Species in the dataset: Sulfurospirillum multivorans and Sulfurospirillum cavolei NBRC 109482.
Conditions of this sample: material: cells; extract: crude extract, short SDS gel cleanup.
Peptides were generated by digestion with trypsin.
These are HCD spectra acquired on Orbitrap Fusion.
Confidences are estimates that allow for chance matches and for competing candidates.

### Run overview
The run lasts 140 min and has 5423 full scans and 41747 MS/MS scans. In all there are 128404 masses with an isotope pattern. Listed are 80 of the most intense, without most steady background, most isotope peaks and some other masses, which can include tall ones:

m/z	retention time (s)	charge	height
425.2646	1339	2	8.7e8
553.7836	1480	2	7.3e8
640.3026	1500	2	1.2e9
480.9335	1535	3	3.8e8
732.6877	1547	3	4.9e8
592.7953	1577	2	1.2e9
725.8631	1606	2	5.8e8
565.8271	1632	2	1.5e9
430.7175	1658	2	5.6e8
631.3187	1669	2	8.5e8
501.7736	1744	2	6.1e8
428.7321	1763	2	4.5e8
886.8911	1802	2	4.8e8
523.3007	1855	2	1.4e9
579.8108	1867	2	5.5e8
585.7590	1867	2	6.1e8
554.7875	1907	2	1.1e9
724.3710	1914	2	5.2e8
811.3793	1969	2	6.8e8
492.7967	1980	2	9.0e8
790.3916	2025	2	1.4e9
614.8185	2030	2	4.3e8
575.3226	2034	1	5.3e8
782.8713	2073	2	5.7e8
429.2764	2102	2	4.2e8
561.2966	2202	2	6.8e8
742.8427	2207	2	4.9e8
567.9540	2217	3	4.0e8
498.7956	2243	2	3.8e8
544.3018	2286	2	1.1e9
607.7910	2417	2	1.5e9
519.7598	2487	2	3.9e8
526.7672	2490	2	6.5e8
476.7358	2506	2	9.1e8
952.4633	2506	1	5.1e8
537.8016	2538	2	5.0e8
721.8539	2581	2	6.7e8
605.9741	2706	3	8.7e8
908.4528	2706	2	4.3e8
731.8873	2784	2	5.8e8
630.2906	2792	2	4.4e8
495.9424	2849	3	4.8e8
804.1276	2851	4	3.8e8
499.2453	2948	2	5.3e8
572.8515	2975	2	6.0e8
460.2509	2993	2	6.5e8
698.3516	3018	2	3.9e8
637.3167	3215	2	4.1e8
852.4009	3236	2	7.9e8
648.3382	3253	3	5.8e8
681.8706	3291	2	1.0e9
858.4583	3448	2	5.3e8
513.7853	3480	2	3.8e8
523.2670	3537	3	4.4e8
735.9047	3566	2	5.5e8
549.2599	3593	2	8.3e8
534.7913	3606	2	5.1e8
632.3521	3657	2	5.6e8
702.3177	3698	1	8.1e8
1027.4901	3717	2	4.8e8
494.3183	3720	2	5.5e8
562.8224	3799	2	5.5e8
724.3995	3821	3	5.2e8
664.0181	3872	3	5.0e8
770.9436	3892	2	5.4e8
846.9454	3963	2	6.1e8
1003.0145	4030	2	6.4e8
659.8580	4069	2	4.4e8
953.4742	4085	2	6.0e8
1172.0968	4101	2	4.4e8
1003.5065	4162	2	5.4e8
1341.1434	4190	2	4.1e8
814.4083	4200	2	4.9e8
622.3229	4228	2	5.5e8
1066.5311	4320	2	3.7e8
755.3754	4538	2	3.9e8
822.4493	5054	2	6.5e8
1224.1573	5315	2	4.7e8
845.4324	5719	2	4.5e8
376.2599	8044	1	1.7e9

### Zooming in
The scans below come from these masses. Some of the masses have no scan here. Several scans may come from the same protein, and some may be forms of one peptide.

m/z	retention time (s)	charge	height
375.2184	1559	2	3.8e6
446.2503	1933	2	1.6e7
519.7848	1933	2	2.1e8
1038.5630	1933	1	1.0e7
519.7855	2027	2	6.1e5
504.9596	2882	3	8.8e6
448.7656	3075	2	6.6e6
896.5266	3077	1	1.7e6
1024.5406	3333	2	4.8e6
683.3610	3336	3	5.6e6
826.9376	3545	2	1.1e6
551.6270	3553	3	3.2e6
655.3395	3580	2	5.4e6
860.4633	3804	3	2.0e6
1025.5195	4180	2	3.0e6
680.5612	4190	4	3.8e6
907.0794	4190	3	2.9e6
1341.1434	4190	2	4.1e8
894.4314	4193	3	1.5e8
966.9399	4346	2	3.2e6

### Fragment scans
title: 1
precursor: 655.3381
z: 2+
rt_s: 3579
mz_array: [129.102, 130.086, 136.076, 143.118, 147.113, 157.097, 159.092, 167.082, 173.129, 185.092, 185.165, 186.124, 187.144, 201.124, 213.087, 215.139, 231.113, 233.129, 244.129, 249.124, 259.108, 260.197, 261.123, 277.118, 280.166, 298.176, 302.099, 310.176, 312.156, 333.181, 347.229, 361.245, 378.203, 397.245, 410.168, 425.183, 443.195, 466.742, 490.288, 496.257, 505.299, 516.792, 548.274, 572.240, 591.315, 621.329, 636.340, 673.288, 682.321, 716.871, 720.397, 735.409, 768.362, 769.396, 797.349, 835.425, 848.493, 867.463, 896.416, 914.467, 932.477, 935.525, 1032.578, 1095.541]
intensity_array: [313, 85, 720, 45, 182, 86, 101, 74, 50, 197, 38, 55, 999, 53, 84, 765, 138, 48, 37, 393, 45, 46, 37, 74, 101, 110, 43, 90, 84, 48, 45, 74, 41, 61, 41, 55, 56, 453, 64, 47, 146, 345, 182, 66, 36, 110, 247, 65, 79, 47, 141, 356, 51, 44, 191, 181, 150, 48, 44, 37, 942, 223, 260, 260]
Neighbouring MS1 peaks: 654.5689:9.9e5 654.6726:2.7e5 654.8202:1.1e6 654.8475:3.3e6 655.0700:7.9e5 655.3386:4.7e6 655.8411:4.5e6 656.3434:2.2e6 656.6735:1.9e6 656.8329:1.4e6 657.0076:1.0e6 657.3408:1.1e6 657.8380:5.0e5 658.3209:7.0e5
Marked peaks:
ion	m/z
y1 +K	147.113
y2 +L	260.197
y3 +T	361.245
y4 +E	490.288
y5 +M	621.329
y6 +V	720.397
y7 +D	835.425
y8 +P	932.477
y8^2+	466.742
y9 +Y	1095.541
y9^2+	548.274
b2 +TL	215.139
b3 +Y	378.203
y1-18	129.102
y1-17	130.086
y8-18	914.467
a2	187.144
internal PD-28	185.092
internal PD	213.087
internal YP-28	233.129
internal YP	261.123
internal PDV	312.156
internal PDVM	443.195
internal PDVME	572.240
internal PDVMET	673.288
Y immonium	136.076
Suggested sequence: TLYPDVMETLK (confidence 0.99)
Source protein: Thiazole synthase (thiG, A0AA86ANZ4)
Further peaks fit a co-eluting peptide: KDTFVEGIKLGEDEGTVDGEWYK (4+, m/z 654.57): b2 244.129, y2 310.176, y3 496.257, b5 591.315, y5 682.321, y6 797.349, y7 896.416

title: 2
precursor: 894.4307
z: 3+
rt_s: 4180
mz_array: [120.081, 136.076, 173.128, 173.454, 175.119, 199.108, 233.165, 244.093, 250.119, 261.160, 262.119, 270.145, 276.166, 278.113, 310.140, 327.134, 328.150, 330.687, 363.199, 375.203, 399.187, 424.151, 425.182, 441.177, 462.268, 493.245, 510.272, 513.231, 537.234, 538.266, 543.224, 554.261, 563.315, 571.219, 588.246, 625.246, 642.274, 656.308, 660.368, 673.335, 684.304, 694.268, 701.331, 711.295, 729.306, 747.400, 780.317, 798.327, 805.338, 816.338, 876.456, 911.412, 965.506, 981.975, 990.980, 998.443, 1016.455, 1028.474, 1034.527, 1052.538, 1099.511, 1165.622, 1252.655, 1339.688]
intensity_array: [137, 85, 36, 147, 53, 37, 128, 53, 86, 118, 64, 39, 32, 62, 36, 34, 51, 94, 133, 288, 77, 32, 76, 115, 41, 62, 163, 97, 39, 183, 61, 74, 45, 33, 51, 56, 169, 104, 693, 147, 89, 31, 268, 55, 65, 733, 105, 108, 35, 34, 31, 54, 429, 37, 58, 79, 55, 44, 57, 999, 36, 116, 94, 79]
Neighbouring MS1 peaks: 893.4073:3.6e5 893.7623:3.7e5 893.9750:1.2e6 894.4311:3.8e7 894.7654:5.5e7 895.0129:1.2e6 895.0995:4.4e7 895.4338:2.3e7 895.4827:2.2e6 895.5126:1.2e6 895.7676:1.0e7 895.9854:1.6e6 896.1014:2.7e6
Marked peaks:
ion	m/z
y1 +R	175.119
y2 +T	276.166
y3 +S	363.199
y4 +V	462.268
y5 +T	563.315
y6 +P	660.368
y6^2+	330.687
y7 +S	747.400
y9 +AF	965.506
y10 +S	1052.538
y11 +I	1165.622
y12 +S	1252.655
y13 +S	1339.688
y19^2+	990.980
b2 +LF	261.160
b3 +N	375.203
b4 +Y	538.266
b5 +Y	701.331
b8 +PTE	1028.474
b9 +A	1099.511
y8-18	876.456
y10-18	1034.527
y19-18^2+	981.975
b5-17	684.304
a2	233.165
a4	510.272
a5	673.335
internal PT	199.108
internal NE	244.093
internal NY-28	250.119
internal FN	262.119
internal NY	278.113
internal PTE-18	310.140
internal YY	327.134
internal PTE	328.150
internal PTEA	399.187
internal FNY	425.182
internal NYY	441.177
internal PTEAN	513.231
internal FNYY	588.246
internal PTEANE	642.274
F immonium	120.081
Y immonium	136.076
Suggested sequence: LFNYYPTEANESSISAFSPTVSTR (confidence 0.99)
Source protein: Heat shock protein Hsp20 (SMUL_0547, A0AA86AL32)

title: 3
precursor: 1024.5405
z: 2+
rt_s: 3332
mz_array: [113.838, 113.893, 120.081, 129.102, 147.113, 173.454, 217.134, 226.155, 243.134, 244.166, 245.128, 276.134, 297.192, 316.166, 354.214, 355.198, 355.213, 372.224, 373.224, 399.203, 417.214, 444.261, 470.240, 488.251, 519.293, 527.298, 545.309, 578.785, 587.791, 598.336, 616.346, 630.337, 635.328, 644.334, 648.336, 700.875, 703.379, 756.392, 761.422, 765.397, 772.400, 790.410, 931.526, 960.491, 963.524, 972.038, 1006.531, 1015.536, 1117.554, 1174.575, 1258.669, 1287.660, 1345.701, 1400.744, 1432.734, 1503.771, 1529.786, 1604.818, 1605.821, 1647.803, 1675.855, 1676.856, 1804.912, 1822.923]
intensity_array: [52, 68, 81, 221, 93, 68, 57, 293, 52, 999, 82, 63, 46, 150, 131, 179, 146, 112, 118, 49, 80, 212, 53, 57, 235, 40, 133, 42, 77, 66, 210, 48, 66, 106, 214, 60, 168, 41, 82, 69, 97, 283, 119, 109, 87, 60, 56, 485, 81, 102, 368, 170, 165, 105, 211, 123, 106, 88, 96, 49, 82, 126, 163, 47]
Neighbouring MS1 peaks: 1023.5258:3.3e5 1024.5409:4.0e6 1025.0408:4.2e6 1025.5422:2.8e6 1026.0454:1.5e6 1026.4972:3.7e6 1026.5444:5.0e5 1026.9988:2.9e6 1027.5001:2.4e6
Marked peaks:
ion	m/z
y1 +K	147.113
y2 +P	244.166
y3 +Q	372.224
y4 +F	519.293
y5 +E	648.336
y6 +I	761.422
y8 +GL	931.526
y11 +PTE	1258.669
y12 +S	1345.701
y13 +S	1432.734
y14 +A	1503.771
y15 +T	1604.818
y16 +A	1675.855
y17 +F	1822.923
y18^2+ +P	960.491
b2 +KP	226.155
b3 +F	373.224
b4 +A	444.261
b5 +T	545.309
b6 +A	616.346
b7 +S	703.379
b8 +S	790.410
b11 +PTE	1117.554
b12 +G	1174.575
b12^2+	587.791
b13 +L	1287.660
b13^2+	644.334
b14 +I	1400.744
b14^2+	700.875
b15 +E	1529.786
b15^2+	765.397
b16 +F	1676.856
b17 +Q	1804.912
y1-18	129.102
y3-18	354.214
y3-17	355.198
b3-18	355.213
b5-18	527.298
b6-18	598.336
b8-18	772.400
b12-18^2+	578.785
b13-18^2+	635.328
b15-18^2+	756.392
precursor-18^2+	1015.536
internal PF-28	217.134
internal IE	243.134
internal PF	245.128
internal FQ	276.134
internal PFA	316.166
internal PFAT	417.214
internal PFATA	488.251
F immonium	120.081
y15 isotope	1605.821
Suggested sequence: KPFATASSPTEGLIEFQPK (confidence 0.99)
Source protein: Thiazole synthase (thiG, A0AA86ANZ4)

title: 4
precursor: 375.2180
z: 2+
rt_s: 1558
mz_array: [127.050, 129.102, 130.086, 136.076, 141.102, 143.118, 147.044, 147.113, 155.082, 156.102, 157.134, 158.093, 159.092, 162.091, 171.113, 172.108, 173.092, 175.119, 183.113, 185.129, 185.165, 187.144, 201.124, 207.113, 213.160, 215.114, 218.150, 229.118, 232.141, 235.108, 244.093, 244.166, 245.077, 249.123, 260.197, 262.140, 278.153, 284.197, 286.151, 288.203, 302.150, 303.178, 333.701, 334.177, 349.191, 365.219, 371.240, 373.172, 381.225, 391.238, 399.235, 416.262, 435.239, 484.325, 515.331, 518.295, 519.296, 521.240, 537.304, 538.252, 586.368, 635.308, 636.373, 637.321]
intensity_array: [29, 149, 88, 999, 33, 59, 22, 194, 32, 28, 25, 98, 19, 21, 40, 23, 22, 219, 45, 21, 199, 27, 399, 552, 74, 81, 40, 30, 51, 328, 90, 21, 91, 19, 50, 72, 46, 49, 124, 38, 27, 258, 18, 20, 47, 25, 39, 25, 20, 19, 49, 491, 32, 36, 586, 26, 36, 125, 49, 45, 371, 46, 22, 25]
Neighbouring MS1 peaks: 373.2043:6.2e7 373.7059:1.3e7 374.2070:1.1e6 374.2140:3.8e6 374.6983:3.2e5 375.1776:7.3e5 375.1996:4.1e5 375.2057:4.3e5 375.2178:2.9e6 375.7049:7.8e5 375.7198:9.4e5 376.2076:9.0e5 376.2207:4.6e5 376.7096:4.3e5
Marked peaks:
ion	m/z
y1 +R	175.119
y2 +G	232.141
y3 +A	303.178
y4 +L	416.262
y5 +V	515.331
y6 +A	586.368
b2 +YA	235.108
b3 +V	334.177
b5 +LA	518.295
y1-17	158.093
y2-17	215.114
y3-17	286.151
y4-17	399.235
a2	207.113
internal AV-28	143.118
internal LA-28	157.134
internal AV	171.113
internal LA	185.129
internal VL-28	185.165
internal VL	213.160
internal AVL	284.197
Y immonium	136.076
Suggested sequence: YAVLAGR (confidence 0.99)
Source protein: Thiazole synthase (thiG, A0AA86ANZ4)

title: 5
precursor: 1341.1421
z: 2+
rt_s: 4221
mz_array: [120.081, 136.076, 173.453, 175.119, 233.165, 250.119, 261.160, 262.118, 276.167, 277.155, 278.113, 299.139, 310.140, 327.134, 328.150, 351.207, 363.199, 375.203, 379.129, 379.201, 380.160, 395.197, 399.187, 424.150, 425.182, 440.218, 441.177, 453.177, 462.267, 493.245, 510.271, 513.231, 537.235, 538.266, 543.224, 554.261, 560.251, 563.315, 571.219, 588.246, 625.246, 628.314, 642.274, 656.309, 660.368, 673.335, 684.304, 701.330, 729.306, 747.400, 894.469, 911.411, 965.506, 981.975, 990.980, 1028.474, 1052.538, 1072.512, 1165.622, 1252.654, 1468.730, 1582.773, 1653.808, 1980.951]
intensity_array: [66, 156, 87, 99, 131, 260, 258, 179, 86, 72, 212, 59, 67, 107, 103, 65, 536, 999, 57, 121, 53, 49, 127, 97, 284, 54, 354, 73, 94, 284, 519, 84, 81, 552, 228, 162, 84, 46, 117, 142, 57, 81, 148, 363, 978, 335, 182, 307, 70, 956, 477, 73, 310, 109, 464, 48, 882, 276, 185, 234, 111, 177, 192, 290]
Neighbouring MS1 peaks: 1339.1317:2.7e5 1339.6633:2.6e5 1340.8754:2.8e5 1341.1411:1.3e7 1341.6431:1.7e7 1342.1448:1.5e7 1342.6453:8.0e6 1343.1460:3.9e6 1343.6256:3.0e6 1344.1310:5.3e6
Same neutral mass as scan 2, at another charge. Recurring here: scan 2's y5, y6, y7, y9, y10, y11, y12 and y19^2+.
Marked peaks:
ion	m/z
y1 +R	175.119
y2 +T	276.167
y3 +S	363.199
y4 +V	462.267
y5 +T	563.315
y6 +P	660.368
y7 +S	747.400
y8 +F	894.469
y9 +A	965.506
y10 +S	1052.538
y11 +I	1165.622
y12 +S	1252.654
y14 +ES	1468.730
y15 +N	1582.773
y16 +A	1653.808
y19 +PTE	1980.951
y19^2+	990.980
y20^2+ +Y	1072.512
b2 +LF	261.160
b3 +N	375.203
b4 +Y	538.266
b5 +Y	701.330
b8 +PTE	1028.474
y19-18^2+	981.975
b5-17	684.304
a2	233.165
a4	510.271
a5	673.335
internal NY-28	250.119
internal FN	262.118
internal NY	278.113
internal YY-28	299.139
internal PTE-18	310.140
internal YY	327.134
internal PTE	328.150
internal PTEA	399.187
internal FNY	425.182
internal NYY	441.177
internal PTEAN	513.231
internal FNYY	588.246
internal PTEANE	642.274
F immonium	120.081
Y immonium	136.076
Suggested sequence: LFNYYPTEANESSISAFSPTVSTR (confidence 0.99)
Source protein: Heat shock protein Hsp20 (SMUL_0547, A0AA86AL32)

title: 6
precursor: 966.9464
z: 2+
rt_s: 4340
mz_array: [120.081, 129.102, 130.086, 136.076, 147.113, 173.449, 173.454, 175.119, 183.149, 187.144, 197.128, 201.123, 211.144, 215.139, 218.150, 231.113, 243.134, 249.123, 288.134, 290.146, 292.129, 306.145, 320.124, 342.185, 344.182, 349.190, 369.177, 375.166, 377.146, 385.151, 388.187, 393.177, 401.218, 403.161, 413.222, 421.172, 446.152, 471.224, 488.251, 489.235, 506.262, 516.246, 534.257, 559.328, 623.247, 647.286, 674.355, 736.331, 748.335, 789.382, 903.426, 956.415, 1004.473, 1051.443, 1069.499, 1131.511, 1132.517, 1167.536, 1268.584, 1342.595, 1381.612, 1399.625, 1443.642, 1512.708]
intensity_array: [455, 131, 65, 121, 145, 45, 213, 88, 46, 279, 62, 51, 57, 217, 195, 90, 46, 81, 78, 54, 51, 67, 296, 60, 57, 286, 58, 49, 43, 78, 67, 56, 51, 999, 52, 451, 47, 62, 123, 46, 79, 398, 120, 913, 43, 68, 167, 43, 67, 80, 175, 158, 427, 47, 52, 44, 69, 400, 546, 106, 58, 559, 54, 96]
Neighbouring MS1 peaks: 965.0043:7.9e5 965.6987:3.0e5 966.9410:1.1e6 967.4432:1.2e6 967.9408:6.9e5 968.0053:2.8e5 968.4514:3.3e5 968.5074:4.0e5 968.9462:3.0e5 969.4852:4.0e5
Marked peaks:
ion	m/z
y1 +K	147.113
y2 +A	218.150
y3 +M	349.190
y5 +PI	559.328
y6 +D	674.355
y7 +D	789.382
y8 +N	903.426
y9 +T	1004.473
y10 +Y	1167.536
y11 +T	1268.584
y12 +M	1399.625
y13 +I	1512.708
b3 +DGF	320.124
b4 +T	421.172
b5 +I	534.257
y1-18	129.102
y1-17	130.086
y2-17	201.123
y12-18	1381.612
b4-18	403.161
b5-18	516.246
b6-18	647.286
b7-18	748.335
a3	292.129
a4	393.177
a5	506.262
internal PI-28	183.149
internal TI-28	187.144
internal TI-18	197.128
internal PI	211.144
internal TI	215.139
internal FT-18	231.113
internal FT	249.123
internal GFT-18	288.134
internal GFT	306.145
internal PIM	342.185
internal PIMA	413.222
internal TNDD	446.152
F immonium	120.081
Y immonium	136.076
Suggested sequence: DGFTIMTYTNDDPIMAK (confidence 0.90)
Source protein: Thiazole synthase (thiG, A0AA86ANZ4)

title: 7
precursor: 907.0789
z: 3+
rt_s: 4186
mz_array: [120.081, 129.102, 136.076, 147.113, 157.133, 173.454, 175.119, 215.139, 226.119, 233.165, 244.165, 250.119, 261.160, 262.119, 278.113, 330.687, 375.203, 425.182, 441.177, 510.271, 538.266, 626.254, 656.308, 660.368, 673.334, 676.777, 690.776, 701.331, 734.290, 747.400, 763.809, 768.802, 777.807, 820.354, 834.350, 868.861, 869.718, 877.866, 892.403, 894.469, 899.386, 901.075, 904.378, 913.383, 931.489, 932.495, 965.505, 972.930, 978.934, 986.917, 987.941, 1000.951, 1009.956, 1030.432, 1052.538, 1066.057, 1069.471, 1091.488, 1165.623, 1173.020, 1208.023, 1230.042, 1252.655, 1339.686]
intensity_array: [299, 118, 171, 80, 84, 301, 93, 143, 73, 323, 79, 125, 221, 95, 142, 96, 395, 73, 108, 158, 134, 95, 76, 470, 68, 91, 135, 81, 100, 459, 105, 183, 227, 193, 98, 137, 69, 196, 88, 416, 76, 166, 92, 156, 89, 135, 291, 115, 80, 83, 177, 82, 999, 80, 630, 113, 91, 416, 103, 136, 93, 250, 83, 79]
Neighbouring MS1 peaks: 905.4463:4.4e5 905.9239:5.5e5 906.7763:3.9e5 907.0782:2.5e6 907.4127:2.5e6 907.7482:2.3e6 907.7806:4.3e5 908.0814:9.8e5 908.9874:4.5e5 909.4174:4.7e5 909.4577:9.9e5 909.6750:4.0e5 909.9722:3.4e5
Against scan 2, this peptide measures about 37.94 Da heavier. Recurring here: scan 2's y6, y6^2+, y7, y9, y10, y11, y12 and y13. Moved by the same mass, divided by the ion's charge: that scan's y19^2+ to 1009.956.
Marked peaks:
ion	m/z
y1 +R	175.119
y6	660.368
y6^2+	330.687
y7 +S	747.400
y8 +F	894.469
y9 +A	965.505
y10 +S	1052.538
y11 +I	1165.623
y12 +S	1252.655
y13 +S	1339.686
y19^2+	1009.956
y20^2+ +Y	1091.488
y21^2+ +Y	1173.020
y22^2+ +N	1230.042
b2 +LF	261.160
b3 +N	375.203
b4 +Y	538.266
b5 +Y	701.331
y19-18^2+	1000.951
a2	233.165
a4	510.271
a5	673.334
precursor-18^3+	901.075
internal NY-28	250.119
internal FN	262.119
internal NY	278.113
internal FNY	425.182
internal NYY	441.177
F immonium	120.081
Y immonium	136.076
Suggested sequence: LFNYYPTEANESSISAFSPTVSTR plus a calcium ion in place of two protons (+37.947 Da), site not determined (confidence 0.90)
Source protein: Heat shock protein Hsp20 (SMUL_0547, A0AA86AL32)

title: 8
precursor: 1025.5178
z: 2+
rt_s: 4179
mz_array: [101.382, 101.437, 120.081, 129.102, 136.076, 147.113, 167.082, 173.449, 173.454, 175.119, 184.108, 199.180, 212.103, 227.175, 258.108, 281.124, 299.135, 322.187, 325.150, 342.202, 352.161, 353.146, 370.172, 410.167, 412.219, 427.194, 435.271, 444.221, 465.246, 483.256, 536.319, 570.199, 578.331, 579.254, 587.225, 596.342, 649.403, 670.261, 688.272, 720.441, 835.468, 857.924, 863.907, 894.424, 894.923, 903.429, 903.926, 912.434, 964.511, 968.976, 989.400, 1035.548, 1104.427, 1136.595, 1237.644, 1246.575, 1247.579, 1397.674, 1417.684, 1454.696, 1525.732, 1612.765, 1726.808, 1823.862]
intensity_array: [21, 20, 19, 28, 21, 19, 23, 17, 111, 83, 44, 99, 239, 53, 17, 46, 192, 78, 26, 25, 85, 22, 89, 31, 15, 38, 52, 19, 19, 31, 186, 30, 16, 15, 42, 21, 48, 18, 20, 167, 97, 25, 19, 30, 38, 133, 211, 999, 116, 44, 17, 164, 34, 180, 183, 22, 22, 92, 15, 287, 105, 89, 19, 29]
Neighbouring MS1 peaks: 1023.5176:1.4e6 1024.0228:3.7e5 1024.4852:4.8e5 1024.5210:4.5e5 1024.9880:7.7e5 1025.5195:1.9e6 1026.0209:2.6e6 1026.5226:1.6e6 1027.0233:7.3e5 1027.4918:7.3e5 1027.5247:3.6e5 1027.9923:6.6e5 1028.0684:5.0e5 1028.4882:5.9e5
Marked peaks:
ion	m/z
y1 +R	175.119
y2 +F	322.187
y3 +L	435.271
y4 +T	536.319
y5 +I	649.403
y6 +A	720.441
y7 +D	835.468
y8 +E	964.511
y9 +A	1035.548
y10 +T	1136.595
y11 +T	1237.644
y12 +C[Carbamidomethyl]	1397.674
y13 +G	1454.696
y14 +A	1525.732
y15 +S	1612.765
y16 +N	1726.808
y16^2+	863.907
y17 +P	1823.862
y17^2+	912.434
y18^2+ +L	968.976
b2 +LL	227.175
b6	596.342
y17-18^2+	903.429
y17-17^2+	903.926
b6-18	578.331
a2	199.180
internal PN-28	184.108
internal PN	212.103
internal PNS-18	281.124
internal PNS	299.135
internal PNSA	370.172
internal LPNS	412.219
internal PNSAG	427.194
internal PNSAGC[Carbamidomethyl]	587.225
F immonium	120.081
Suggested sequence: LLPNSAGC[Carbamidomethyl]TTAEDAITLFR (confidence 0.99)
Source protein: Thiazole synthase (thiG, A0AA86ANZ4)

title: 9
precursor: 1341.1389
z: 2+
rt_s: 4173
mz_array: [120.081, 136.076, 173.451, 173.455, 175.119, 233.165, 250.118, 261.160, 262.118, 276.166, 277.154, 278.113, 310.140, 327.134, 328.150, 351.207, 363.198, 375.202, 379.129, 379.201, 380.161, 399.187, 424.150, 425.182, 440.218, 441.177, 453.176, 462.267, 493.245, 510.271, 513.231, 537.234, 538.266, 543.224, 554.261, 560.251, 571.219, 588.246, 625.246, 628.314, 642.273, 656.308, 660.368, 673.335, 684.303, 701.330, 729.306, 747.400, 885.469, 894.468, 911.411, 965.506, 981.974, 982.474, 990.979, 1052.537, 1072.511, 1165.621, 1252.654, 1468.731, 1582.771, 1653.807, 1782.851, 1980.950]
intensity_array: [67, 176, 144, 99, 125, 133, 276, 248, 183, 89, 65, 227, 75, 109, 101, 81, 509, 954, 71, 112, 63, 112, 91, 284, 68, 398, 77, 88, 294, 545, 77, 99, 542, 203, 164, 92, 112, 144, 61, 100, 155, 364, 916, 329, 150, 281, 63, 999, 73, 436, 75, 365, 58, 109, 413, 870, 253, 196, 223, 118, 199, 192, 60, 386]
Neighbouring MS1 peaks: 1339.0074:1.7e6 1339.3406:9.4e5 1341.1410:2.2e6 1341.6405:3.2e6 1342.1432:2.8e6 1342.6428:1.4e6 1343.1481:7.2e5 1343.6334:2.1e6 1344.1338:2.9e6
The same precursor as scan 5. Shared peaks include scan 5's y11, y12, y14, y15, y16, y19, y19^2+ and y20^2+.
Marked peaks:
ion	m/z
y1 +R	175.119
y2 +T	276.166
y3 +S	363.198
y4 +V	462.267
y6 +PT	660.368
y7 +S	747.400
y8 +F	894.468
y9 +A	965.506
y10 +S	1052.537
y11 +I	1165.621
y12 +S	1252.654
y14 +ES	1468.731
y15 +N	1582.771
y16 +A	1653.807
y17 +E	1782.851
y19 +PT	1980.950
y19^2+	990.979
y20^2+ +Y	1072.511
b2 +LF	261.160
b3 +N	375.202
b4 +Y	538.266
b5 +Y	701.330
y19-18^2+	981.974
y19-17^2+	982.474
b5-17	684.303
a2	233.165
a4	510.271
a5	673.335
internal NY-28	250.118
internal FN	262.118
internal NY	278.113
internal PTE-18	310.140
internal YY	327.134
internal PTE	328.150
internal PTEA	399.187
internal FNY	425.182
internal NYY	441.177
internal PTEAN	513.231
internal FNYY	588.246
internal PTEANE	642.273
F immonium	120.081
Y immonium	136.076
Suggested sequence: LFNYYPTEANESSISAFSPTVSTR (confidence 0.99)
Source protein: Heat shock protein Hsp20 (SMUL_0547, A0AA86AL32)

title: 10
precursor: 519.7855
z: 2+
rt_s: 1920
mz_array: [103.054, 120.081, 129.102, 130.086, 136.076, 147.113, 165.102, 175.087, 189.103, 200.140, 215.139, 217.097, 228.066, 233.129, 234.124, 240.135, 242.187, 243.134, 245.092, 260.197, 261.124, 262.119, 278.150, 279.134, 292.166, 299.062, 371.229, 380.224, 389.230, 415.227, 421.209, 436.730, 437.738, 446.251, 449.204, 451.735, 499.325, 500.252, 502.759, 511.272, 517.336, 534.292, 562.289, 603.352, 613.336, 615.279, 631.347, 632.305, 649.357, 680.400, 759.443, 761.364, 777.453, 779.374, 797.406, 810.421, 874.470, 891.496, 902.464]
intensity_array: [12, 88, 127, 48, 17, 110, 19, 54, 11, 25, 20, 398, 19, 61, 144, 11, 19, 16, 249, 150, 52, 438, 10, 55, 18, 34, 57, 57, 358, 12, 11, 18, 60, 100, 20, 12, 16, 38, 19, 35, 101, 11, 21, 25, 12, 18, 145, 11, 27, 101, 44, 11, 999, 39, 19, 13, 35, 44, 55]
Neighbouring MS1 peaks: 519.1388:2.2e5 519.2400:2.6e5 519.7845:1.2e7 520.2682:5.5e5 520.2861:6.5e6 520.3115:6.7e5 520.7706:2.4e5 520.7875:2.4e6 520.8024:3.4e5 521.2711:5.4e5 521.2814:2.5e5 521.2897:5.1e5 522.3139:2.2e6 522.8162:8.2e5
Marked peaks:
ion	m/z
y1 +K	147.113
y2 +L	260.197
y4 +KE	517.336
y5 +Y	680.400
y6 +P	777.453
y6^2+	389.230
y7 +N	891.496
y7^2+	446.251
b2 +FN	262.119
b6	779.374
y1-18	129.102
y1-17	130.086
y2-18	242.187
y3-18	371.229
y4-18	499.325
y6-18	759.443
y6-18^2+	380.224
y7-17	874.470
y7-17^2+	437.738
b2-17	245.092
b6-18	761.364
a2	234.124
precursor-17^2+	511.272
internal EL-28	215.139
internal PY-28	233.129
internal EL	243.134
internal PY	261.124
internal YK	292.166
internal YKE	421.209
internal YKEL	534.292
internal PYKEL	631.347
F immonium	120.081
Y immonium	136.076
Suggested sequence: FNPYKELK (confidence 0.99)
Source protein: Heat shock protein Hsp20 (SMUL_0547, A0AA86AL32)

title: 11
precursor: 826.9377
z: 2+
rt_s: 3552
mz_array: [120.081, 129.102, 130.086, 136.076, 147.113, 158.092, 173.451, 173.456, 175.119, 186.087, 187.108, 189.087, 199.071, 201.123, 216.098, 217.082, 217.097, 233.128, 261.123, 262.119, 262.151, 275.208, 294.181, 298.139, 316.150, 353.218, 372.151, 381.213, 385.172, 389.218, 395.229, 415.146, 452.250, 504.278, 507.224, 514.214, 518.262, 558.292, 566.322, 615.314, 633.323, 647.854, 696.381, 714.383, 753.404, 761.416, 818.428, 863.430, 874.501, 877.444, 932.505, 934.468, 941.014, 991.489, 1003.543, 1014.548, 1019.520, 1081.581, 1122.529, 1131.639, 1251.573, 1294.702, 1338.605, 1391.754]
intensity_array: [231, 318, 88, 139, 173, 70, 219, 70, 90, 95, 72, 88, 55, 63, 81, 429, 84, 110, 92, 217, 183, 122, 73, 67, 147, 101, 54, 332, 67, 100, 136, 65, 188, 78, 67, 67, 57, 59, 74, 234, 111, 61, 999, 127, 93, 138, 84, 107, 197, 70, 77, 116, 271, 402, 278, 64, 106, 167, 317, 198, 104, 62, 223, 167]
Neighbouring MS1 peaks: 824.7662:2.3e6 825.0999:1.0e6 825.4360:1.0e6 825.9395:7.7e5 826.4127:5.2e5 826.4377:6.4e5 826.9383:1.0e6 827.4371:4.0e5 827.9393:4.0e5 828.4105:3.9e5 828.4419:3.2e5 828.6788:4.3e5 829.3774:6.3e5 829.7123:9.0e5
Compared with scan 10, this peptide measures about 614.30 Da heavier. Recurring here: scan 10's b2. Moved by the same mass: scan 10's y1 to 761.416 (y6 here), y2 to 874.501 (y7 here), y4 to 1131.639 (y9 here), y5 to 1294.702 (y10 here), y6 to 1391.754 (y11 here).
Marked peaks:
ion	m/z
y1 +R	175.119
y2 +S	262.151
y4 +LE	504.278
y5 +E	633.323
y6 +K	761.416
y6^2+	381.213
y7 +L	874.501
y8 +E	1003.543
y9 +K	1131.639
y9^2+	566.322
y10 +Y	1294.702
y10^2+	647.854
y11 +P	1391.754
y11^2+	696.381
y12^2+ +N	753.404
b2 +FN	262.119
y1-17	158.092
y5-18	615.314
precursor-17^2+	818.428
internal PY-28	233.128
internal PY	261.123
internal PYK	389.218
internal PYKE	518.262
F immonium	120.081
Y immonium	136.076
Suggested sequence: FNPYKELKELESR (confidence 0.99)
Source protein: Heat shock protein Hsp20 (SMUL_0547, A0AA86AL32)
Further peaks fit a co-eluting peptide: TDVSEMGGYVGYTFK (2+, m/z 827.38): y1 147.113, b2 217.082, y2 294.181, b3 316.150, y3 395.229, y4 558.292, y6 714.383, y7 877.444, y8 934.468, y9 991.489, y10 1122.529, y11 1251.573, y12 1338.605

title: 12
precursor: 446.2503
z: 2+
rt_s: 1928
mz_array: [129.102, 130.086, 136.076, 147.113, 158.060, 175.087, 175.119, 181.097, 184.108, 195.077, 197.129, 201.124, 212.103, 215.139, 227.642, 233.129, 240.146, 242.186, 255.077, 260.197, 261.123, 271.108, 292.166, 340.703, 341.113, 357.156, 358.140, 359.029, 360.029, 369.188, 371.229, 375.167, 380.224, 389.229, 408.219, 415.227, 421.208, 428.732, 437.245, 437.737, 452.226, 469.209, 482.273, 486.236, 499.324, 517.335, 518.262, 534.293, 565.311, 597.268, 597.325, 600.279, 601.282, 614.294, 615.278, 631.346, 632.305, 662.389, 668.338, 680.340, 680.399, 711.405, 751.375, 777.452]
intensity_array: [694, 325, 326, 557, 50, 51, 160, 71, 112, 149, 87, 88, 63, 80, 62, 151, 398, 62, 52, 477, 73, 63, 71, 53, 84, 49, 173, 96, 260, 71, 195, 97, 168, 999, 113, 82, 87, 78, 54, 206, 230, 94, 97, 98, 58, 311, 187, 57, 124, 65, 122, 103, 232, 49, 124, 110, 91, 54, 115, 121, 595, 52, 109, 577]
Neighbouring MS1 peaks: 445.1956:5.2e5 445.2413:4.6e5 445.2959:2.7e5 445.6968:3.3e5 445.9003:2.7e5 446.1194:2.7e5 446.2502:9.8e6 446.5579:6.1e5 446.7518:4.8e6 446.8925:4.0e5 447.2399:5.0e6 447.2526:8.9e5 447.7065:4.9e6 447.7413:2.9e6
Against scan 10, this peptide measures about 147.07 Da lighter. The two peak together, so the shorter may have broken off the longer in the ion source. The peaks in common include scan 10's y1, y2, y4, y5, y6 and y6^2+. Moved by the same mass: scan 10's b6 to 632.305 (b5 here).
Marked peaks:
ion	m/z
y1 +K	147.113
y2 +L	260.197
y4 +KE	517.335
y5 +Y	680.399
y5^2+	340.703
y6 +P	777.452
y6^2+	389.229
b2 +NP	212.103
b3 +Y	375.167
b5 +KE	632.305
y1-18	129.102
y1-17	130.086
y2-18	242.186
y3-18	371.229
y4-18	499.324
y5-18	662.389
y6-18^2+	380.224
b2-17	195.077
b3-18	357.156
b3-17	358.140
b4-17	486.236
b5-18	614.294
b5-17	615.278
a2	184.108
precursor-18^2+	437.245
precursor-17^2+	437.737
internal PY-28	233.129
internal PY	261.123
internal YK	292.166
internal YKE	421.208
internal PYKE	518.262
internal YKEL	534.293
internal PYKEL	631.346
Y immonium	136.076
Suggested sequence: NPYKELK (confidence 0.98)
Source protein: Heat shock protein Hsp20 (SMUL_0547, A0AA86AL32)

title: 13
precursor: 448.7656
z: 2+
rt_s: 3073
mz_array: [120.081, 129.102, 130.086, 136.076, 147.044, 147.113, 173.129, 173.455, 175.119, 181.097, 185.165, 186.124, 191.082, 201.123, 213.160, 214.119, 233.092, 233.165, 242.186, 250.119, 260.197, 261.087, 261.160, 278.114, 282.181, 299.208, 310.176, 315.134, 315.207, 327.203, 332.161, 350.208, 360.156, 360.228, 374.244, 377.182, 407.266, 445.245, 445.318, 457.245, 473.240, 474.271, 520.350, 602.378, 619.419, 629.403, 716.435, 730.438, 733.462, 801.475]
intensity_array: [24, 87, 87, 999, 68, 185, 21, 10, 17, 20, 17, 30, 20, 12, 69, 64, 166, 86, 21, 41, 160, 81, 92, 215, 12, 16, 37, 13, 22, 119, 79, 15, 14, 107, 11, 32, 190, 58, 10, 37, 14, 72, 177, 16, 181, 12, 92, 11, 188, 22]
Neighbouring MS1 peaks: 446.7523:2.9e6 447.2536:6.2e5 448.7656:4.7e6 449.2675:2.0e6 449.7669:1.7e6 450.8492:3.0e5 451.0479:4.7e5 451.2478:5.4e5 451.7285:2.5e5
Marked peaks:
ion	m/z
y1 +K	147.113
y2 +I	260.197
y3 +F	407.266
y4 +L	520.350
y5 +V	619.419
y6 +N	733.462
b2 +YN	278.114
b3 +V	377.182
y1-18	129.102
y1-17	130.086
y2-18	242.186
y6-17	716.435
b2-17	261.087
b3-17	360.156
b4-17	473.240
a2	250.119
internal VL-28	185.165
internal NV-28	186.124
internal VL	213.160
internal NV	214.119
internal LF-28	233.165
internal LF	261.160
internal NVL	327.203
internal VLF	360.228
internal LFI	374.244
internal NVLF	474.271
F immonium	120.081
Y immonium	136.076
Suggested sequence: YNVLFIK (confidence 0.99)
Source protein: Thiazole synthase (thiG, A0AA86ANZ4)

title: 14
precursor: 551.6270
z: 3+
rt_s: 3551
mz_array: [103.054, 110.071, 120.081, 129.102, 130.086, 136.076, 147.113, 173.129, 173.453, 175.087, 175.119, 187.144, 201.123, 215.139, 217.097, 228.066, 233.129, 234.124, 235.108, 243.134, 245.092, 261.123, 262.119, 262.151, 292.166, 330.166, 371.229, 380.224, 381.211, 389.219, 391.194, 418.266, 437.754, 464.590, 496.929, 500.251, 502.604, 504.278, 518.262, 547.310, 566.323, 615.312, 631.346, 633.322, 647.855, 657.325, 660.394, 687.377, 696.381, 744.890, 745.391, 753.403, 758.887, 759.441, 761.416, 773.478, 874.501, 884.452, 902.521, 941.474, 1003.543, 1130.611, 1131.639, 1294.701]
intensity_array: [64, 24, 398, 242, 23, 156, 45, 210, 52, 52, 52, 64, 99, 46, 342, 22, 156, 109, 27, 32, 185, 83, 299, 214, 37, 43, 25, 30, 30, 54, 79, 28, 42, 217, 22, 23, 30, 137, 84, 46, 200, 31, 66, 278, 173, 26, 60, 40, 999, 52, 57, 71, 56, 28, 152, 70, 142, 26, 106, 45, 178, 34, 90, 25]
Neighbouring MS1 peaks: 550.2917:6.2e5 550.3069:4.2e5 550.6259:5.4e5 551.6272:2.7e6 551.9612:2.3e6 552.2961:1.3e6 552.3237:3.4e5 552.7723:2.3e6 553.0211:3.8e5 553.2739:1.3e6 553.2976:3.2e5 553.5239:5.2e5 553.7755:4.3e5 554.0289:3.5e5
Same neutral mass as scan 11, at another charge and at about the same time. Shared peaks include scan 11's y7, y8, y9, y9^2+, y10, y10^2+, y11^2+ and y12^2+.
Marked peaks:
ion	m/z
y1 +R	175.119
y2 +S	262.151
y3 +E	391.194
y4 +L	504.278
y5 +E	633.322
y6 +K	761.416
y6^2+	381.211
y7 +L	874.501
y7^2+	437.754
y8 +E	1003.543
y9 +K	1131.639
y9^2+	566.323
y10 +Y	1294.701
y10^2+	647.855
y11^2+ +P	696.381
y11^3+	464.590
y12^2+ +N	753.403
y12^3+	502.604
b2 +FN	262.119
y5-18	615.312
y11-18^2+	687.377
y12-17^2+	744.890
b2-17	245.092
a2	234.124
internal EL-28	215.139
internal PY-28	233.129
internal EL	243.134
internal PY	261.123
internal YK	292.166
internal LES	330.166
internal KEL	371.229
internal PYK	389.219
internal PYKE	518.262
internal PYKEL	631.346
internal PYKELK	759.441
F immonium	120.081
Y immonium	136.076
y12-17^2+ isotope	745.391
Suggested sequence: FNPYKELKELESR (confidence 0.99)
Source protein: Heat shock protein Hsp20 (SMUL_0547, A0AA86AL32)

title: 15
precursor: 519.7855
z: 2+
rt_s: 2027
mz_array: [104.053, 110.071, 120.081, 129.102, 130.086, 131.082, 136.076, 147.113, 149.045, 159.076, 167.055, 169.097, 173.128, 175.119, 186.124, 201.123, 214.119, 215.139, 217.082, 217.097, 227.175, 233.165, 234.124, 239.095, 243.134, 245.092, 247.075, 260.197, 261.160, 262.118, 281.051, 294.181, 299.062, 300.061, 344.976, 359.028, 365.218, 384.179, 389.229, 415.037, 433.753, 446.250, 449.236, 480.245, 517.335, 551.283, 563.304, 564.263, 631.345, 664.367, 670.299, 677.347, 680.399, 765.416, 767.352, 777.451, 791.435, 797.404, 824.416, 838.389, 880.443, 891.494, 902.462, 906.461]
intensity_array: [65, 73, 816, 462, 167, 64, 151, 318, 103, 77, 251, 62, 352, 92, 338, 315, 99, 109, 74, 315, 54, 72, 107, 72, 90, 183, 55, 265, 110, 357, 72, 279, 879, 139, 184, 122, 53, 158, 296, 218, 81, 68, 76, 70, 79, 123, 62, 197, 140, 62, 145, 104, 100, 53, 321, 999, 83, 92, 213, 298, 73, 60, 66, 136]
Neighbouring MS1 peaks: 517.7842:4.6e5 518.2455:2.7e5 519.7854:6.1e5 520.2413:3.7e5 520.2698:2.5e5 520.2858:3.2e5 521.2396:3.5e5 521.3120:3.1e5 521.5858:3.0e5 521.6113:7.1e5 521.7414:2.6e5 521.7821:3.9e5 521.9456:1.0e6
Same precursor as scan 10, but 2 min later. The peaks in common include that scan's y1, y2, y4, y5, y6, y6^2+, y7 and y7^2+.
Marked peaks:
ion	m/z
y1 +K	147.113
y2 +L	260.197
y4 +KE	517.335
y5 +Y	680.399
y6 +P	777.451
y6^2+	389.229
y7 +N	891.494
y7^2+	446.250
b2 +FN	262.118
y1-18	129.102
y1-17	130.086
b2-17	245.092
a2	234.124
internal PYKEL	631.345
F immonium	120.081
Y immonium	136.076
Suggested sequence: FNPYKELK (confidence 0.99)
Source protein: Heat shock protein Hsp20 (SMUL_0547, A0AA86AL32)

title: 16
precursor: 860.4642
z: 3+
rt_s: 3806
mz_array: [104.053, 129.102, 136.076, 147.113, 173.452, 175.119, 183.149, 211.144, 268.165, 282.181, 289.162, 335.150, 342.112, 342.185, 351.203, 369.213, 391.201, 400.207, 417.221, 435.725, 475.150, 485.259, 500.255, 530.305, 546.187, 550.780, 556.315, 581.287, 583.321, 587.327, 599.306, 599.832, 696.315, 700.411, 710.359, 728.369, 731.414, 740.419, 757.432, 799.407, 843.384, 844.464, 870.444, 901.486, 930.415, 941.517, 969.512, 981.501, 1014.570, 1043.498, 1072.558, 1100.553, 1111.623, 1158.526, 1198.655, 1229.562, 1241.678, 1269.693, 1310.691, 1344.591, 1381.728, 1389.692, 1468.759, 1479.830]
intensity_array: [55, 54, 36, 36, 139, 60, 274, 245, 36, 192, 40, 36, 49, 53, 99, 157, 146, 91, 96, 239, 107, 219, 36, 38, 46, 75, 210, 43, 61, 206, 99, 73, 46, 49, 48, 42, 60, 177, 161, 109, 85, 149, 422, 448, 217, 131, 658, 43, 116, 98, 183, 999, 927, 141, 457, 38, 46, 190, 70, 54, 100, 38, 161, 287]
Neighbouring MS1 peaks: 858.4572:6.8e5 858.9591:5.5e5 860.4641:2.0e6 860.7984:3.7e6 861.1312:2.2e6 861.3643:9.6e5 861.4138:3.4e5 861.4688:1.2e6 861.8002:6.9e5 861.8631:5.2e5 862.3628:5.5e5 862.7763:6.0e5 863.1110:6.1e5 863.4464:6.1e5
Marked peaks:
ion	m/z
y1 +R	175.119
y2 +N	289.162
y3 +Q	417.221
y4 +I	530.305
y5 +G	587.327
y6 +L	700.411
y7 +G	757.432
y8 +S	844.464
y9 +G	901.486
y10 +I	1014.570
y11 +P	1111.623
y11^2+	556.315
y12 +S	1198.655
y12^2+	599.832
y13 +A	1269.693
y15 +PL	1479.830
y15^2+	740.419
b7	728.369
b8 +A	799.407
b8^2+	400.207
b9 +A	870.444
b9^2+	435.725
b10 +V	969.512
b10^2+	485.259
b11 +M	1100.553
b11^2+	550.780
b12^2+ +P	599.306
b13 +L	1310.691
b14 +A	1381.728
b15 +S	1468.759
y15-18^2+	731.414
b7-18	710.359
b8-18^2+	391.201
a10	941.517
a11	1072.558
internal PL-28	183.149
internal PL	211.144
internal PIG	268.165
internal PLA	282.181
internal MPL	342.185
internal PLAS	369.213
M immonium	104.053
Suggested sequence: RLENAGSAAVMPLASPIGSGLGIQNR (confidence 0.99)
Source protein: Thiazole synthase (thiG, A0AA86ANZ4)
Further peaks fit a co-eluting peptide: ETM[Oxidation]DADLSFDFVC[Carbamidomethyl]R (2+, m/z 861.36): y2 335.150, y4 581.287, y5 696.315, y6 843.384, y7 930.415, y8 1043.498, y9 1158.526, y10 1229.562, y11 1344.591

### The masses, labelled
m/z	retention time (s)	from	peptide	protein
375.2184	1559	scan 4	YAVLAGR	thiG
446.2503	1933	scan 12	NPYKELK	Heat shock protein Hsp20 (A0AA86AL32)
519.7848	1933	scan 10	FNPYKELK	Heat shock protein Hsp20 (A0AA86AL32)
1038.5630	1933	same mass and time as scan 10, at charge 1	FNPYKELK	Heat shock protein Hsp20 (A0AA86AL32)
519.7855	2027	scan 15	FNPYKELK	Heat shock protein Hsp20 (A0AA86AL32)
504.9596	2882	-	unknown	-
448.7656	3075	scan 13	YNVLFIK	thiG
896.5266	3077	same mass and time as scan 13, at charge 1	YNVLFIK	thiG
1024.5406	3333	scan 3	KPFATASSPTEGLIEFQPK	thiG
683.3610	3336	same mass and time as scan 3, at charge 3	KPFATASSPTEGLIEFQPK	thiG
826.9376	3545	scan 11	FNPYKELKELESR	Heat shock protein Hsp20 (A0AA86AL32)
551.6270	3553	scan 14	FNPYKELKELESR	Heat shock protein Hsp20 (A0AA86AL32)
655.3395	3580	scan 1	TLYPDVMETLK	thiG
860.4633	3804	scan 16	RLENAGSAAVMPLASPIGSGLGIQNR	thiG
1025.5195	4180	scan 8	LLPNSAGC[Carbamidomethyl]TTAEDAITLFR	thiG
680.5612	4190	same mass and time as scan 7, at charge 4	LFNYYPTEANESSISAFSPTVSTR with a calcium ion in place of two protons (+37.947 Da); the site is not settled	Heat shock protein Hsp20 (A0AA86AL32)
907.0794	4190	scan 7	LFNYYPTEANESSISAFSPTVSTR with a calcium ion in place of two protons (+37.947 Da); the site is not settled	Heat shock protein Hsp20 (A0AA86AL32)
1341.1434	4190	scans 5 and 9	LFNYYPTEANESSISAFSPTVSTR	Heat shock protein Hsp20 (A0AA86AL32)
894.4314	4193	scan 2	LFNYYPTEANESSISAFSPTVSTR	Heat shock protein Hsp20 (A0AA86AL32)
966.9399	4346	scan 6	DGFTIMTYTNDDPIMAK	thiG

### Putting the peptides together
- Scans 1, 3, 4, 6, 8, 13 and 16: 7 peptides of Thiazole synthase (thiG, A0AA86ANZ4). These scans cover residues 69-87, 109-119, 127-176, 227-233 and 244-262 of its 263 residues.
- Scans 2, 5, 7, 9, 10, 11, 12, 14 and 15: 4 peptides of Heat shock protein Hsp20 (SMUL_0547, A0AA86AL32). These scans cover residues 6-42 of its 142 residues.